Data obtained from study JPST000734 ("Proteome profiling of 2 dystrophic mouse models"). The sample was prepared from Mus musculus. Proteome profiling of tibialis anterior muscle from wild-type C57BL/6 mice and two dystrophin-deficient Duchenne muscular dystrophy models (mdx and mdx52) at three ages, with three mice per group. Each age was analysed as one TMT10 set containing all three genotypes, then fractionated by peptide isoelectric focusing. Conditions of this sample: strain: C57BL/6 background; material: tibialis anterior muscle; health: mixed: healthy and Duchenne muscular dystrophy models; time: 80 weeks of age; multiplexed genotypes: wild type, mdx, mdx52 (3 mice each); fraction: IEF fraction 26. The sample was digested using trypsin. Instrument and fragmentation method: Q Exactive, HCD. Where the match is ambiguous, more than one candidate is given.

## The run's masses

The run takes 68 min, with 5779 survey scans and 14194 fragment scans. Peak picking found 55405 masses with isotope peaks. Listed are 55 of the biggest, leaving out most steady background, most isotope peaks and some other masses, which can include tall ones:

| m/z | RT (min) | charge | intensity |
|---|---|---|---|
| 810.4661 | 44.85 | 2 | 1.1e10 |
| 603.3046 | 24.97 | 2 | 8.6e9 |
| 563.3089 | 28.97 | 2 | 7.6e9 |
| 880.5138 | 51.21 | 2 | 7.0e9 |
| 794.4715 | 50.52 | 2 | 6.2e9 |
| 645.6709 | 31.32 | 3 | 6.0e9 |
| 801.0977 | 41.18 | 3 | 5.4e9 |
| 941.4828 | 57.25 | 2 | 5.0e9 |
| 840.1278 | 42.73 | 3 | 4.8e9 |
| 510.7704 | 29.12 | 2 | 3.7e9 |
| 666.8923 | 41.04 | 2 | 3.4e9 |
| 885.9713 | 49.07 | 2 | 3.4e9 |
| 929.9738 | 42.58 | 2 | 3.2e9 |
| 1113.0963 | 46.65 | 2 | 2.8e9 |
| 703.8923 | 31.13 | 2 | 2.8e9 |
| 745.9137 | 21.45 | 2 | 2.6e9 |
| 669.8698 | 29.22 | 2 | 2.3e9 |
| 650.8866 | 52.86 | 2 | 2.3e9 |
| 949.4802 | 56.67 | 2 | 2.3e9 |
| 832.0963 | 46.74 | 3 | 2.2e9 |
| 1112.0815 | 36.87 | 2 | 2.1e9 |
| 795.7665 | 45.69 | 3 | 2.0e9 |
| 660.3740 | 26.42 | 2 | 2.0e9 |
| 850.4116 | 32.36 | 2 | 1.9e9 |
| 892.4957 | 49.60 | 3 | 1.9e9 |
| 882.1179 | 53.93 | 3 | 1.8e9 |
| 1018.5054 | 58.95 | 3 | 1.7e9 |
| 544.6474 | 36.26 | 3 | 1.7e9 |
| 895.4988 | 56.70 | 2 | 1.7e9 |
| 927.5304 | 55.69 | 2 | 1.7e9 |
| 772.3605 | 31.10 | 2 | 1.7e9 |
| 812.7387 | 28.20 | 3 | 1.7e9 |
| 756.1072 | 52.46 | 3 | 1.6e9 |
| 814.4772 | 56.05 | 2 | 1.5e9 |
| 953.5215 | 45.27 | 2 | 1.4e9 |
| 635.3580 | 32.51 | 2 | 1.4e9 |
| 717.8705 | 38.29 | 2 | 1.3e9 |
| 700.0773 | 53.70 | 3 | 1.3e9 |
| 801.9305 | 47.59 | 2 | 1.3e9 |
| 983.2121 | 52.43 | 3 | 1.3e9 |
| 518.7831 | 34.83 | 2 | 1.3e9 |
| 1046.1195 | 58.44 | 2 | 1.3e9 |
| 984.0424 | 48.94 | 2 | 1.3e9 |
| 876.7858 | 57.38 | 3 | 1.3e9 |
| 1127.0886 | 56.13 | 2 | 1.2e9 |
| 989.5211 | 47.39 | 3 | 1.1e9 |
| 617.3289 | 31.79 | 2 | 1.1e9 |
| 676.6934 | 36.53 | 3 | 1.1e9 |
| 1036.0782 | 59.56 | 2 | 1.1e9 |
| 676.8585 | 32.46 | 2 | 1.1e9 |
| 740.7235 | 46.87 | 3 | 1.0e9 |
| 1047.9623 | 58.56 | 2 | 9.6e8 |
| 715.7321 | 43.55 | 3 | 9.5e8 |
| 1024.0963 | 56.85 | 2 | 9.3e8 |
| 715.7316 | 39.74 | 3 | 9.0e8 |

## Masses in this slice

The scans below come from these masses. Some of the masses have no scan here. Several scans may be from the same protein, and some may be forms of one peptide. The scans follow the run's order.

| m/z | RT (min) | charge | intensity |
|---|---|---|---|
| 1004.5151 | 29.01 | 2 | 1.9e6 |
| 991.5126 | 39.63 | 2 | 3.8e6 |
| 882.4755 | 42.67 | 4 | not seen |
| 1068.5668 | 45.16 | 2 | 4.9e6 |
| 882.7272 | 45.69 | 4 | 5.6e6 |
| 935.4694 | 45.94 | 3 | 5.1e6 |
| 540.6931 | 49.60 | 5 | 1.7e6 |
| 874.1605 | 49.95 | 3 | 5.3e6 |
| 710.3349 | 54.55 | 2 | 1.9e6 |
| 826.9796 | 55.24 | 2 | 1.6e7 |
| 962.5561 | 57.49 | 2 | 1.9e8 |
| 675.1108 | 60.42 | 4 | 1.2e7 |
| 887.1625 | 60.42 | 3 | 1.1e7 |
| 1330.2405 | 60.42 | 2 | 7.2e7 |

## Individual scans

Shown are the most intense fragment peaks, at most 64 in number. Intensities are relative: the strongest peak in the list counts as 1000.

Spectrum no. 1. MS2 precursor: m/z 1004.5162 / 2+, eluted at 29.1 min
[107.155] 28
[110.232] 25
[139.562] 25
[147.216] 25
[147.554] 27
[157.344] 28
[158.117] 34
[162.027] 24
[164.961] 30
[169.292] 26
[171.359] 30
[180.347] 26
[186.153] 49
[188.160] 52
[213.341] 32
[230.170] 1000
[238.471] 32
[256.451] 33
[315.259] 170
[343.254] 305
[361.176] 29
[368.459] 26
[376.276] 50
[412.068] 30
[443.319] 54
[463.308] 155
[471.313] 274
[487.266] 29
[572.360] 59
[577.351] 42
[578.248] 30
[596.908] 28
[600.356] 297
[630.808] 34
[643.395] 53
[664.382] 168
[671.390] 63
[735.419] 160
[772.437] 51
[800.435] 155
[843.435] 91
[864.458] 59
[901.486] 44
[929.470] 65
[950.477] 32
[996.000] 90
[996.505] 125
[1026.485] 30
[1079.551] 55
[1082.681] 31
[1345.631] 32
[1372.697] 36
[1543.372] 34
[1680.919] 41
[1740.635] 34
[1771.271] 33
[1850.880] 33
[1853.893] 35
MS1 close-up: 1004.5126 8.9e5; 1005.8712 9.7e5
Leading candidate: [TMT6plex]-LQEAEENTEASNSK[TMT6plex]
P(correct): 0.99
Peak identities:
| m/z | ion |
|---|---|
| 376.276 | y1 |
| 463.308 | y2 |
| 577.351 | y3 |
| 664.382 | y4 |
| 735.419 | y5 |
| 864.458 | y6 |
| 1079.551 | y8 |
| 343.254 | b1 |
| 471.313 | b2 |
| 600.356 | b3 |
| 671.390 | b4 |
| 800.435 | b5 |
| 929.470 | b6 |
| 1026.485 | b7-NH3 |
| 315.259 | a1 |
| 443.319 | a2 |
| 572.360 | a3 |
| 643.395 | a4 |
| 772.437 | a5 |
| 901.486 | a6 |
| 996.000 | prec-NH3²⁺ |
| 230.170 | tag ion |
| 996.505 | prec-NH3²⁺ M+1 |

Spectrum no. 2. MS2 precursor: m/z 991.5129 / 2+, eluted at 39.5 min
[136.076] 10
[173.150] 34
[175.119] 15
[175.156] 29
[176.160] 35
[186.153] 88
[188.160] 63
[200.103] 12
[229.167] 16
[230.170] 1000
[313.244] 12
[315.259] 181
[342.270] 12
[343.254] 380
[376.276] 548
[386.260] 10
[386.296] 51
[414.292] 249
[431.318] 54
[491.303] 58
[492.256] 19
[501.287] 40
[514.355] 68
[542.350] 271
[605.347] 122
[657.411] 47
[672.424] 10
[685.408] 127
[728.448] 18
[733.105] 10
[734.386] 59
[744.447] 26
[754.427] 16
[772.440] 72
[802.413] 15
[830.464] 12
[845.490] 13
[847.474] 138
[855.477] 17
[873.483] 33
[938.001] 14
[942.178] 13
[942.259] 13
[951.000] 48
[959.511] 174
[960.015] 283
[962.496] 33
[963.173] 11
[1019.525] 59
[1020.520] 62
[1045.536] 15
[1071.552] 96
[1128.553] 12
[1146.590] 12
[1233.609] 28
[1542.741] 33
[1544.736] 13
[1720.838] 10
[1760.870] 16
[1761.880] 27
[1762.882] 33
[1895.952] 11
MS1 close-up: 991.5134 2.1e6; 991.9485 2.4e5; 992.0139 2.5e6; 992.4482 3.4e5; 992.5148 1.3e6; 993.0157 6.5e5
Leading candidate: [TMT6plex]-LAQE[Methyl]STM[Oxidation]DIENDK[TMT6plex]
P(correct): 0.90
Peak identities:
| m/z | ion |
|---|---|
| 376.276 | y1 |
| 491.303 | y2 |
| 605.347 | y3 |
| 734.386 | y4 |
| 847.474 | y5 |
| 962.496 | y6 |
| 343.254 | b1 |
| 414.292 | b2 |
| 542.350 | b3 |
| 685.408 | b4 |
| 772.440 | b5 |
| 873.483 | b6 |
| 1020.520 | b7 |
| 1045.536 | y7-CH4SO |
| 1146.590 | y8-CH4SO |
| 1233.609 | y9-CH4SO |
| 754.427 | b5-H2O |
| 855.477 | b6-H2O |
| 1071.552 | b8-CH4SO |
| 1542.741 | b12-CH4SO |
| 315.259 | a1 |
| 386.296 | a2 |
| 514.355 | a3 |
| 657.411 | a4 |
| 744.447 | a5 |
| 845.490 | a6 |
| 959.511 | prec-CH4SO²⁺ |
| 200.103 | internal-AQ |
| 230.170 | tag ion |
| 960.015 | prec-CH4SO²⁺ M+1 |

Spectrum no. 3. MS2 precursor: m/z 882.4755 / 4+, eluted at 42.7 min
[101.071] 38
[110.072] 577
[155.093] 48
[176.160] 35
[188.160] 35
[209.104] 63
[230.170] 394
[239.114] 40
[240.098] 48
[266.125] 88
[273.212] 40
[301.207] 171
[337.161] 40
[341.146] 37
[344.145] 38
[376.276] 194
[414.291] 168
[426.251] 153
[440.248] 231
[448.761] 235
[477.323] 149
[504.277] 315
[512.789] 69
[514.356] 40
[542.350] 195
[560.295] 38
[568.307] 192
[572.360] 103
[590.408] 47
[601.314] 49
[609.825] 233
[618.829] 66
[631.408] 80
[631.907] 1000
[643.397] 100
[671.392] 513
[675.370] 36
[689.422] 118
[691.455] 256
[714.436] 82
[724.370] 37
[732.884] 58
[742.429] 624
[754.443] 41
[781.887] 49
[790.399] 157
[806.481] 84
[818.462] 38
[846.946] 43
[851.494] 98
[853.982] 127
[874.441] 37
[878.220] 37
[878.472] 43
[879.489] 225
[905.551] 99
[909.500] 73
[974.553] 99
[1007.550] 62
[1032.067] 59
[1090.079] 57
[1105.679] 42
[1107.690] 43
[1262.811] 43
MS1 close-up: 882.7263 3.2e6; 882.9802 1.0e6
Leading candidate: [TMT6plex]-ALQEAHQQTLDDLQAEEDK[TMT6plex]VN[Deamidated]TLTK[TMT6plex]
P(correct): 0.99
Peak identities:
| m/z | ion |
|---|---|
| 376.276 | y1 |
| 477.323 | y2 |
| 590.408 | y3 |
| 691.455 | y4 |
| 806.481 | y5 |
| 905.551 | y6 |
| 1262.811 | y7 |
| 631.907 | y7²⁺ |
| 689.422 | y8²⁺ |
| 818.462 | y10²⁺ |
| 853.982 | y11²⁺ |
| 974.553 | y13²⁺ |
| 1032.067 | y14²⁺ |
| 301.207 | b1 |
| 414.291 | b2 |
| 542.350 | b3 |
| 671.392 | b4 |
| 742.429 | b5 |
| 879.489 | b6 |
| 440.248 | b6²⁺ |
| 1007.550 | b7 |
| 504.277 | b7²⁺ |
| 568.307 | b8²⁺ |
| 618.829 | b9²⁺ |
| 675.370 | b10²⁺ |
| 732.884 | b11²⁺ |
| 790.399 | b12²⁺ |
| 846.946 | b13²⁺ |
| 909.500 | y12-NH3²⁺ |
| 609.825 | b9-H2O²⁺ |
| 724.370 | b11-NH3²⁺ |
| 781.887 | b12-NH3²⁺ |
| 273.212 | a1 |
| 514.356 | a3 |
| 643.397 | a4 |
| 714.436 | a5 |
| 851.494 | a6 |
| 878.220 | prec-NH3⁴⁺ |
| 209.104 | internal-AH |
| 266.125 | internal-HQ |
| 337.161 | internal-AHQ |
| 344.145 | internal-LDD |
| 572.360 | internal-DK[TMT6plex]V |
| 101.071 | immonium Q |
| 110.072 | immonium H |
| 230.170 | tag ion |
| 878.472 | prec-NH3⁴⁺ M+1 |

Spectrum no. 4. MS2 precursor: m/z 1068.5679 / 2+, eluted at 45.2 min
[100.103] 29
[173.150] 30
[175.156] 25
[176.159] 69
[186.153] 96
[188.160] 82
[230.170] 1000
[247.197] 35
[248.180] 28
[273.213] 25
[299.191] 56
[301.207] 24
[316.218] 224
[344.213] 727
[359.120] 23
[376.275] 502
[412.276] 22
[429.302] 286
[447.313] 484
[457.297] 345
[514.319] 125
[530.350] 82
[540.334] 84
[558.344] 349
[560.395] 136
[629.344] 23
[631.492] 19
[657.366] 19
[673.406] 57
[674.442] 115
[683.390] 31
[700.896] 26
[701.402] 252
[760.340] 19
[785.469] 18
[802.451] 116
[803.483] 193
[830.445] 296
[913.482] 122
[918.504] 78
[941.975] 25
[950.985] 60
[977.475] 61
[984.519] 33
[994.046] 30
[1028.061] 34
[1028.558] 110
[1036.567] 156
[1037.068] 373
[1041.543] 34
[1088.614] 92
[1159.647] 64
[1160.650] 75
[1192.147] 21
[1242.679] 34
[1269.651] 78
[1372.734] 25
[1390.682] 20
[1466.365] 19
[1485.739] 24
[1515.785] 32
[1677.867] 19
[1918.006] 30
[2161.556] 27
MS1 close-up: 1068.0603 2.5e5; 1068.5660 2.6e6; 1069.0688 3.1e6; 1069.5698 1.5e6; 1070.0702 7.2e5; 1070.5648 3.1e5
Leading candidate: [TMT6plex]-NLTE[Methyl]EM[Oxidation]AGLDENIAK[TMT6plex]
P(correct): 0.90
Peak identities:
| m/z | ion |
|---|---|
| 376.275 | y1 |
| 447.313 | y2 |
| 560.395 | y3 |
| 674.442 | y4 |
| 803.483 | y5 |
| 918.504 | y6 |
| 1088.614 | y8 |
| 1159.647 | y9 |
| 344.213 | b1 |
| 457.297 | b2 |
| 558.344 | b3 |
| 701.402 | b4 |
| 830.445 | b5 |
| 977.475 | b6 |
| 785.469 | y5-H2O |
| 540.334 | b3-H2O |
| 683.390 | b4-H2O |
| 913.482 | b6-CH4SO |
| 984.519 | b7-CH4SO |
| 1041.543 | b8-CH4SO |
| 1269.651 | b10-CH4SO |
| 316.218 | a1 |
| 429.302 | a2 |
| 530.350 | a3 |
| 673.406 | a4 |
| 802.451 | a5 |
| 1036.567 | prec-CH4SO²⁺ |
| 359.120 | internal-DEN |
| 230.170 | tag ion |
| 1037.068 | prec-CH4SO²⁺ M+1 |
| 1160.650 | y9 M+1 |

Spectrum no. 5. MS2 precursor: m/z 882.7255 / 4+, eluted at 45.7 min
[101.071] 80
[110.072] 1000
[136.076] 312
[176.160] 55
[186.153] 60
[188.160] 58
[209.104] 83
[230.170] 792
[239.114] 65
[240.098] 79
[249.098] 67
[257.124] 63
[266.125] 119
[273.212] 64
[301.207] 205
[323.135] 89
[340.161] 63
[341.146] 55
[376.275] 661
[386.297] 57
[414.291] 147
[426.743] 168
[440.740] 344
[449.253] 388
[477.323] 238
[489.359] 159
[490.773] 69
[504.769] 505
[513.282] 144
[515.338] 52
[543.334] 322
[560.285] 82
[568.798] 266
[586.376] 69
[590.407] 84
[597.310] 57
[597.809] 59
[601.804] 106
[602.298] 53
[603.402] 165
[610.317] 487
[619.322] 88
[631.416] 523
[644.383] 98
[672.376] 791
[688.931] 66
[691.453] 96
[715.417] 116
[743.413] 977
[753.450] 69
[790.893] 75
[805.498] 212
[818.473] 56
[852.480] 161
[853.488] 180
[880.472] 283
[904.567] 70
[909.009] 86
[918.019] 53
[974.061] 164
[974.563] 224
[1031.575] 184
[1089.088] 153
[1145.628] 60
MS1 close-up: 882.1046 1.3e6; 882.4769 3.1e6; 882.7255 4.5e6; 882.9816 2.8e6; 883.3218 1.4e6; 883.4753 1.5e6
Leading candidate: [TMT6plex]-ALQ[Deamidated]EAHQQTLDDLQAEEDK[TMT6plex]VNTLTK[TMT6plex] picked at isotope +1
P(correct): 0.90
Peak identities:
| m/z | ion |
|---|---|
| 376.275 | y1 |
| 477.323 | y2 |
| 590.407 | y3 |
| 691.453 | y4 |
| 805.498 | y5 |
| 904.567 | y6 |
| 631.416 | y7²⁺ |
| 688.931 | y8²⁺ |
| 753.450 | y9²⁺ |
| 853.488 | y11²⁺ |
| 974.061 | y13²⁺ |
| 1031.575 | y14²⁺ |
| 1089.088 | y15²⁺ |
| 1145.628 | y16²⁺ |
| 301.207 | b1 |
| 414.291 | b2 |
| 543.334 | b3 |
| 672.376 | b4 |
| 743.413 | b5 |
| 880.472 | b6 |
| 440.740 | b6²⁺ |
| 504.769 | b7²⁺ |
| 568.798 | b8²⁺ |
| 619.322 | b9²⁺ |
| 790.893 | b12²⁺ |
| 909.009 | y12-NH3²⁺ |
| 560.285 | b8-NH3²⁺ |
| 610.317 | b9-H2O²⁺ |
| 273.212 | a1 |
| 386.297 | a2 |
| 515.338 | a3 |
| 644.383 | a4 |
| 715.417 | a5 |
| 852.480 | a6 |
| 209.104 | internal-AH |
| 257.124 | internal-QQ |
| 266.125 | internal-HQ |
| 101.071 | immonium Q |
| 110.072 | immonium H |
| 230.170 | tag ion |
| 974.563 | y13²⁺ M+1 |

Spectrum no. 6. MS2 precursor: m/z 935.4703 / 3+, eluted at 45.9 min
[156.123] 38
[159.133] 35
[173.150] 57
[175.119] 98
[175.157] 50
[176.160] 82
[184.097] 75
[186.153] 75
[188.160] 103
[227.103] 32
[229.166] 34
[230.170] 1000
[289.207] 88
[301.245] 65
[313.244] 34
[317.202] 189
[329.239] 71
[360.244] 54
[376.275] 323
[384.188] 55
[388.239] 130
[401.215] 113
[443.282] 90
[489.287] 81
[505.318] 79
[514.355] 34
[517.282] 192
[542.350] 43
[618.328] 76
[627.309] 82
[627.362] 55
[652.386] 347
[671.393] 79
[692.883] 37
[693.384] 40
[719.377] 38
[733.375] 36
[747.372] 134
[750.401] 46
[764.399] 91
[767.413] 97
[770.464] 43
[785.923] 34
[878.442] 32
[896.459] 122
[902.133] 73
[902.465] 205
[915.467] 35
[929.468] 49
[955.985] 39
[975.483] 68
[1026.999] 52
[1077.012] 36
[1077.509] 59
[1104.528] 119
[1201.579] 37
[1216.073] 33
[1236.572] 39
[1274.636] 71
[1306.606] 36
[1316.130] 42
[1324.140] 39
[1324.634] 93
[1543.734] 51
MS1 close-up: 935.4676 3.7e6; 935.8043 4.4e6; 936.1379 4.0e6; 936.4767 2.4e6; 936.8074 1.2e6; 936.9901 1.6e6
Leading candidate: [TMT6plex]-SAETEK[Succinyl]EMANMK[TMT6plex]EDFEK[TMT6plex]
P(correct): 0.90
Peak identities:
| m/z | ion |
|---|---|
| 376.275 | y1 |
| 505.318 | y2 |
| 652.386 | y3 |
| 767.413 | y4 |
| 896.459 | y5 |
| 627.362 | y6²⁺ |
| 692.883 | y7²⁺ |
| 915.467 | y11²⁺ |
| 317.202 | b1 |
| 388.239 | b2 |
| 517.282 | b3 |
| 618.328 | b4 |
| 747.372 | b5 |
| 975.483 | b6 |
| 1104.528 | b7 |
| 1306.606 | b9 |
| 1077.012 | b14²⁺ |
| 878.442 | y5-H2O |
| 289.207 | a1 |
| 360.244 | a2 |
| 489.287 | a3 |
| 719.377 | a5 |
| 929.468 | prec-H2O³⁺ |
| 733.375 | internal-MK[TMT6plex]ED |
| 230.170 | tag ion |
| 693.384 | y7²⁺ M+1 |
| 1077.509 | b14²⁺ M+1 |

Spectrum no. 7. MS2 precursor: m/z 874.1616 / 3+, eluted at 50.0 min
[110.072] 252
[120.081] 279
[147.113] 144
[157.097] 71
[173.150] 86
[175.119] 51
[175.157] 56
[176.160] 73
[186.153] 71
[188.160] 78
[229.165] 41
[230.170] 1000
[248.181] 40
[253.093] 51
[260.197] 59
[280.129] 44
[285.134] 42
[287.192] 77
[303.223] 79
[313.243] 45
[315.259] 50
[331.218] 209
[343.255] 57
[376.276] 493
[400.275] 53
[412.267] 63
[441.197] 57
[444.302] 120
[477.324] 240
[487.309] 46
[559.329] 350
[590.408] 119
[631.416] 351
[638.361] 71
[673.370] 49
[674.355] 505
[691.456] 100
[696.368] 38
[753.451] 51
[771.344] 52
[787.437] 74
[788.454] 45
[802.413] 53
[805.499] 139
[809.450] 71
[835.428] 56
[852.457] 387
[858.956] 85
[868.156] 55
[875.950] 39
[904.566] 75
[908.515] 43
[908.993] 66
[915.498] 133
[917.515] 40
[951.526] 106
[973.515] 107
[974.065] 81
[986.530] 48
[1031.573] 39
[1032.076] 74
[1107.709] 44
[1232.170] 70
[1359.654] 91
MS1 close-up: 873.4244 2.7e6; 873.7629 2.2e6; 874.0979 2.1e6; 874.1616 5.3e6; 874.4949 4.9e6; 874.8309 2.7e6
Compared with scan 3, this peptide measures about 906.41 Da lighter. Shared peaks include scan 3's y1, y2, y3 and y4.
Leading candidate: [TMT6plex]-TLDDLQAEEDK[TMT6plex]VNTLTK[TMT6plex]
P(correct): 0.99
Peak identities:
| m/z | ion |
|---|---|
| 376.276 | y1 |
| 477.324 | y2 |
| 590.408 | y3 |
| 691.456 | y4 |
| 805.499 | y5 |
| 904.566 | y6 |
| 631.416 | y7²⁺ |
| 753.451 | y9²⁺ |
| 917.515 | y12²⁺ |
| 974.065 | y13²⁺ |
| 1031.573 | y14²⁺ |
| 331.218 | b1 |
| 444.302 | b2 |
| 559.329 | b3 |
| 674.355 | b4 |
| 787.437 | b5 |
| 915.498 | b6 |
| 986.530 | b7 |
| 1359.654 | b10 |
| 858.956 | b11²⁺ |
| 287.192 | y3-NH3²⁺ |
| 908.515 | y12-H2O²⁺ |
| 303.223 | a1 |
| 868.156 | prec-H2O³⁺ |
| 230.170 | tag ion |
| 1032.076 | y14²⁺ M+1 |

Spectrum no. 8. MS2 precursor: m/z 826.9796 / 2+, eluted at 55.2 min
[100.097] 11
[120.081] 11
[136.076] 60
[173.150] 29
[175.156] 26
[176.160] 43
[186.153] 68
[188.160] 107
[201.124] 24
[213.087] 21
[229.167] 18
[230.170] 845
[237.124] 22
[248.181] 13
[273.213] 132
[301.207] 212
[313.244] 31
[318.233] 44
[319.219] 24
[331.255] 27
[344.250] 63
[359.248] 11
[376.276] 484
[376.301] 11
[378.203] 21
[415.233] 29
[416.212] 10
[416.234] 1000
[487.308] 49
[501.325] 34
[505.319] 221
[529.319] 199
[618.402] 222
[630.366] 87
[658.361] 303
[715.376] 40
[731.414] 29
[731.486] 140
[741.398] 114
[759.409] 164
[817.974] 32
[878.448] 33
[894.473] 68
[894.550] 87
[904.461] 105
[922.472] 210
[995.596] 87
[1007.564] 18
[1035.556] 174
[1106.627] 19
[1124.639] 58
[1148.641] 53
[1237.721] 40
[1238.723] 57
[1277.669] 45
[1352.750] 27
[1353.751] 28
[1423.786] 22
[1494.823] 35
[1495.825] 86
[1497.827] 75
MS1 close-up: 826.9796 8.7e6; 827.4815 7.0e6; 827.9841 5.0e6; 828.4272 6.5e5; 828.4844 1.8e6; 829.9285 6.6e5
Leading candidate: [TMT6plex]-ADIETYLLEK[TMT6plex]
P(correct): 0.99
Peak identities:
| m/z | ion |
|---|---|
| 376.276 | y1 |
| 505.319 | y2 |
| 618.402 | y3 |
| 731.486 | y4 |
| 894.550 | y5 |
| 995.596 | y6 |
| 1124.639 | y7 |
| 1237.721 | y8 |
| 1352.750 | y9 |
| 301.207 | b1 |
| 416.234 | b2 |
| 529.319 | b3 |
| 658.361 | b4 |
| 759.409 | b5 |
| 922.472 | b6 |
| 1035.556 | b7 |
| 1148.641 | b8 |
| 359.248 | y1-NH3 |
| 487.308 | y2-H2O |
| 1106.627 | y7-H2O |
| 741.398 | b5-H2O |
| 904.461 | b6-H2O |
| 273.213 | a1 |
| 501.325 | a3 |
| 630.366 | a4 |
| 731.414 | a5 |
| 894.473 | a6 |
| 1007.564 | a7 |
| 817.974 | prec-H2O²⁺ |
| 378.203 | internal-TYL |
| 136.076 | immonium Y |
| 230.170 | tag ion |
| 1238.723 | y8 M+1 |
| 1353.751 | y9 M+1 |

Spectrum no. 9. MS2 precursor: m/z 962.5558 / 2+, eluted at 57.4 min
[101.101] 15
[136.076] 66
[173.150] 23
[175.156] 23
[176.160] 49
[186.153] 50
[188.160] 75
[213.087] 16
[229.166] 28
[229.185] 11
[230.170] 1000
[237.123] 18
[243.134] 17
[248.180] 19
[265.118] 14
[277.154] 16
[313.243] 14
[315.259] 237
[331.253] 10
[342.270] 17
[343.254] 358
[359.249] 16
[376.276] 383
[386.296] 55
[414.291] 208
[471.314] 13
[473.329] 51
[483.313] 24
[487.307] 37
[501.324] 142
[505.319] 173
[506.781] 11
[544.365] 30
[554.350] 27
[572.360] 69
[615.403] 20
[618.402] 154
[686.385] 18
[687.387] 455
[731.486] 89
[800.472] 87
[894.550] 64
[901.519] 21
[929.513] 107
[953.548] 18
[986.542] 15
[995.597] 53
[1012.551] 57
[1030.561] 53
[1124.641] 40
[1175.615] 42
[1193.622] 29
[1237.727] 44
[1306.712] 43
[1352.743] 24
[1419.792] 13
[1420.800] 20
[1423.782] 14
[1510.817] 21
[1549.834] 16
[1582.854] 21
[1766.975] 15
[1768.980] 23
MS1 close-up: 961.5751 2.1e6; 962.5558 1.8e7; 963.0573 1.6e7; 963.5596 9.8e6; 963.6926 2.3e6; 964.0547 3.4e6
Compared with scan 8, this peptide measures about 271.15 Da heavier. Shared peaks include that scan's y2, y3, y4, y5, y6, y7, y8 and y9. Shifted by that mass: that scan's b1 to 572.360 (b4 here), b2 to 687.387 (b5 here), b3 to 800.472 (b6 here), b4 to 929.513 (b7 here), b5 to 1030.561 (b8 here).
Leading candidate: [TMT6plex]-LASADIETYLLEK[TMT6plex]
P(correct): 0.99
Peak identities:
| m/z | ion |
|---|---|
| 376.276 | y1 |
| 505.319 | y2 |
| 618.402 | y3 |
| 731.486 | y4 |
| 894.550 | y5 |
| 995.597 | y6 |
| 1124.641 | y7 |
| 1237.727 | y8 |
| 1352.743 | y9 |
| 1423.782 | y10 |
| 1510.817 | y11 |
| 343.254 | b1 |
| 414.291 | b2 |
| 501.324 | b3 |
| 572.360 | b4 |
| 687.387 | b5 |
| 800.472 | b6 |
| 929.513 | b7 |
| 1030.561 | b8 |
| 1193.622 | b9 |
| 1306.712 | b10 |
| 1419.792 | b11 |
| 359.249 | y1-NH3 |
| 487.307 | y2-H2O |
| 483.313 | b3-H2O |
| 554.350 | b4-H2O |
| 1012.551 | b8-H2O |
| 1175.615 | b9-H2O |
| 315.259 | a1 |
| 386.296 | a2 |
| 473.329 | a3 |
| 544.365 | a4 |
| 901.519 | a7 |
| 953.548 | prec-H2O²⁺ |
| 237.123 | internal-TY-CO |
| 243.134 | internal-IE |
| 265.118 | internal-TY |
| 277.154 | internal-YL |
| 136.076 | immonium Y |
| 230.170 | tag ion |
| 1420.800 | b11 M+1 |

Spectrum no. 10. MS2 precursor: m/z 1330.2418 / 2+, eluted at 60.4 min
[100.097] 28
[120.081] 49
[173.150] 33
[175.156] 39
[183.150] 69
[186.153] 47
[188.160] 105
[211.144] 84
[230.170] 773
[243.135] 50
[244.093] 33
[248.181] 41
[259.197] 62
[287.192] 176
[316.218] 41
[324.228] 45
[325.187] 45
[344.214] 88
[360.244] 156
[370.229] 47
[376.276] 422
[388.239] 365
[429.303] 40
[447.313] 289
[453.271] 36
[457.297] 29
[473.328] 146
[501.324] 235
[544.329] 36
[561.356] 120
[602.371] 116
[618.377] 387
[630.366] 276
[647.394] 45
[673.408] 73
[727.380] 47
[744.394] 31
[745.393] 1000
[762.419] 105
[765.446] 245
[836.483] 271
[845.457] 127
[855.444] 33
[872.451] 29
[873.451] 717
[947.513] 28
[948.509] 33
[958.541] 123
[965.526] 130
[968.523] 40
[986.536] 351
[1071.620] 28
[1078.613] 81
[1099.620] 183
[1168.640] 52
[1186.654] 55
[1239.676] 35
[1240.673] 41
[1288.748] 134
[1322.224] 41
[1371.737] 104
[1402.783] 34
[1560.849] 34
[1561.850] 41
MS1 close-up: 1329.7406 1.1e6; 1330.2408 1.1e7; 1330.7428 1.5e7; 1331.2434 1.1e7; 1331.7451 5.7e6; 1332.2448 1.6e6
Leading candidate: [TMT6plex]-GTLEDQIISANPLLEAFGNAK[TMT6plex]
P(correct): 0.99
Peak identities:
| m/z | ion |
|---|---|
| 376.276 | y1 |
| 447.313 | y2 |
| 561.356 | y3 |
| 618.377 | y4 |
| 765.446 | y5 |
| 836.483 | y6 |
| 965.526 | y7 |
| 1078.613 | y8 |
| 1288.748 | y10 |
| 1402.783 | y11 |
| 1560.849 | y13 |
| 287.192 | b1 |
| 388.239 | b2 |
| 501.324 | b3 |
| 630.366 | b4 |
| 745.393 | b5 |
| 873.451 | b6 |
| 986.536 | b7 |
| 1099.620 | b8 |
| 1186.654 | b9 |
| 1371.737 | b11 |
| 429.303 | y2-H2O |
| 544.329 | y3-NH3 |
| 947.513 | y7-H2O |
| 370.229 | b2-H2O |
| 727.380 | b5-H2O |
| 855.444 | b6-H2O |
| 968.523 | b7-H2O |
| 1168.640 | b9-H2O |
| 1239.676 | b10-H2O |
| 1240.673 | b10-NH3 |
| 259.197 | a1 |
| 360.244 | a2 |
| 473.328 | a3 |
| 602.371 | a4 |
| 845.457 | a6 |
| 958.541 | a7 |
| 1071.620 | a8 |
| 183.150 | internal-PL-CO |
| 211.144 | internal-PL |
| 243.135 | internal-LE |
| 244.093 | internal-DQ |
| 324.228 | internal-PLL |
| 325.187 | internal-NPL |
| 453.271 | internal-PLLE |
| 120.081 | immonium F |
| 230.170 | tag ion |
| 948.509 | y7-H2O M+1 |
| 1561.850 | y13 M+1 |

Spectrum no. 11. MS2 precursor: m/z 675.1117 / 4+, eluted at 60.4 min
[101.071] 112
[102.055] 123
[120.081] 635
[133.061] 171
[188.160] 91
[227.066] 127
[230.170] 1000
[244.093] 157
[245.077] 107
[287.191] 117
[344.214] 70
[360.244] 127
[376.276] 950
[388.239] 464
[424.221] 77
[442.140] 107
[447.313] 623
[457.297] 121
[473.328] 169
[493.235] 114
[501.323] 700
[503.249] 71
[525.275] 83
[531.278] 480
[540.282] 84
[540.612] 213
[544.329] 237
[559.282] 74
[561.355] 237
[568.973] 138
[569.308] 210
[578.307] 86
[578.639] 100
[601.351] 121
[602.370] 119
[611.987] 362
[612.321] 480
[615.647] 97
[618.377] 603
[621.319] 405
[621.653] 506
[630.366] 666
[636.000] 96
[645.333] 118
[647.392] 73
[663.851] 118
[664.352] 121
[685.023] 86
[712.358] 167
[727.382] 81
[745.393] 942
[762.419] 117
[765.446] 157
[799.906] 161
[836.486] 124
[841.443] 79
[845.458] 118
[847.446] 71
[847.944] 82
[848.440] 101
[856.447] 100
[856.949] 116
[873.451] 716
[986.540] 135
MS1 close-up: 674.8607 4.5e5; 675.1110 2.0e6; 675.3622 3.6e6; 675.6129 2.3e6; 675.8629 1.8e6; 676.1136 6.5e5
Against scan 10, the neutral mass is about 37.95 Da heavier. Recurring here: scan 10's b6, b7, y1, y2, y3, y4, y5 and y6.
Leading candidate: [TMT6plex]-GTLEDQIISANPLLEAFGNAK[TMT6plex] + a potassium ion in place of a proton (+37.956 Da) (site open)
P(correct): 0.90
Peak identities:
| m/z | ion |
|---|---|
| 376.276 | y1 |
| 447.313 | y2 |
| 561.355 | y3 |
| 618.377 | y4 |
| 765.446 | y5 |
| 836.486 | y6 |
| 663.851 | y10²⁺ |
| 799.906 | y13²⁺ |
| 856.447 | y14²⁺ |
| 578.307 | y19⁴⁺ |
| 287.191 | b1 |
| 388.239 | b2 |
| 501.323 | b3 |
| 630.366 | b4 |
| 745.393 | b5 |
| 873.451 | b6 |
| 986.540 | b7 |
| 544.329 | y3-NH3 |
| 601.351 | y4-NH3 |
| 493.235 | y7-H2O²⁺ |
| 712.358 | y11-NH3²⁺ |
| 847.446 | y14-H2O²⁺ |
| 847.944 | y14-NH3²⁺ |
| 727.382 | b5-H2O |
| 360.244 | a2 |
| 473.328 | a3 |
| 602.370 | a4 |
| 845.458 | a6 |
| 227.066 | internal-ED-H2O |
| 244.093 | internal-DQ |
| 245.077 | internal-ED |
| 101.071 | immonium Q |
| 102.055 | immonium E |
| 120.081 | immonium F |
| 230.170 | tag ion |
| 664.352 | y10²⁺ M+1 |
| 848.440 | y14-NH3²⁺ M+1 |
| 856.949 | y14²⁺ M+1 |

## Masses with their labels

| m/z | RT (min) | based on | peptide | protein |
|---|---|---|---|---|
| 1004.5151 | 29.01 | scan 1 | [TMT6plex]-LQEAEENTEASNSK[TMT6plex] | a variant or close relative of Myh4 |
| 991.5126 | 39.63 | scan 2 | [TMT6plex]-LAQE[Methyl]STM[Oxidation]DIENDK[TMT6plex] | Myh4 (or a close relative) |
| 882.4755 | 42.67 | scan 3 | [TMT6plex]-ALQEAHQQTLDDLQAEEDK[TMT6plex]VN[Deamidated]TLTK[TMT6plex] | Myh4 (or a close relative) |
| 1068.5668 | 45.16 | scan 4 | [TMT6plex]-NLTE[Methyl]EM[Oxidation]AGLDENIAK[TMT6plex] | Myh4 (or a close relative) |
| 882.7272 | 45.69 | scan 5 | [TMT6plex]-ALQ[Deamidated]EAHQQTLDDLQAEEDK[TMT6plex]VNTLTK[TMT6plex] picked at isotope +1 | Myh4 (or a close relative) |
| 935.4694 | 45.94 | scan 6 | [TMT6plex]-SAETEK[Succinyl]EMANMK[TMT6plex]EDFEK[TMT6plex] | Myh4 |
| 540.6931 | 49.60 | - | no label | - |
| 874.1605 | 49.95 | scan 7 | [TMT6plex]-TLDDLQAEEDK[TMT6plex]VNTLTK[TMT6plex] | Myh4 (or a close relative) |
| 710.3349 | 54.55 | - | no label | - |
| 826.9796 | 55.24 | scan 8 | [TMT6plex]-ADIETYLLEK[TMT6plex] | Myh4 (or a close relative) |
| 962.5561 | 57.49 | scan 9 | [TMT6plex]-LASADIETYLLEK[TMT6plex] | Myh4 (or a close relative) |
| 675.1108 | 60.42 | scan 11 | [TMT6plex]-GTLEDQIISANPLLEAFGNAK[TMT6plex] with a potassium ion in place of a proton (+37.956 Da); the site is not settled | Myh4 (or a close relative) |
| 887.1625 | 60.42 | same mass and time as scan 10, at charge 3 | [TMT6plex]-GTLEDQIISANPLLEAFGNAK[TMT6plex] | Myh4 (or a close relative) |
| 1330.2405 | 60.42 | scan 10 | [TMT6plex]-GTLEDQIISANPLLEAFGNAK[TMT6plex] | Myh4 (or a close relative) |

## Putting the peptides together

- Scans 1, 2, 3, 4, 5, 6, 7, 8, 9, 10 and 11: 9 peptides of Myosin-4 (Myh4, Q5SX39) or of its close relatives.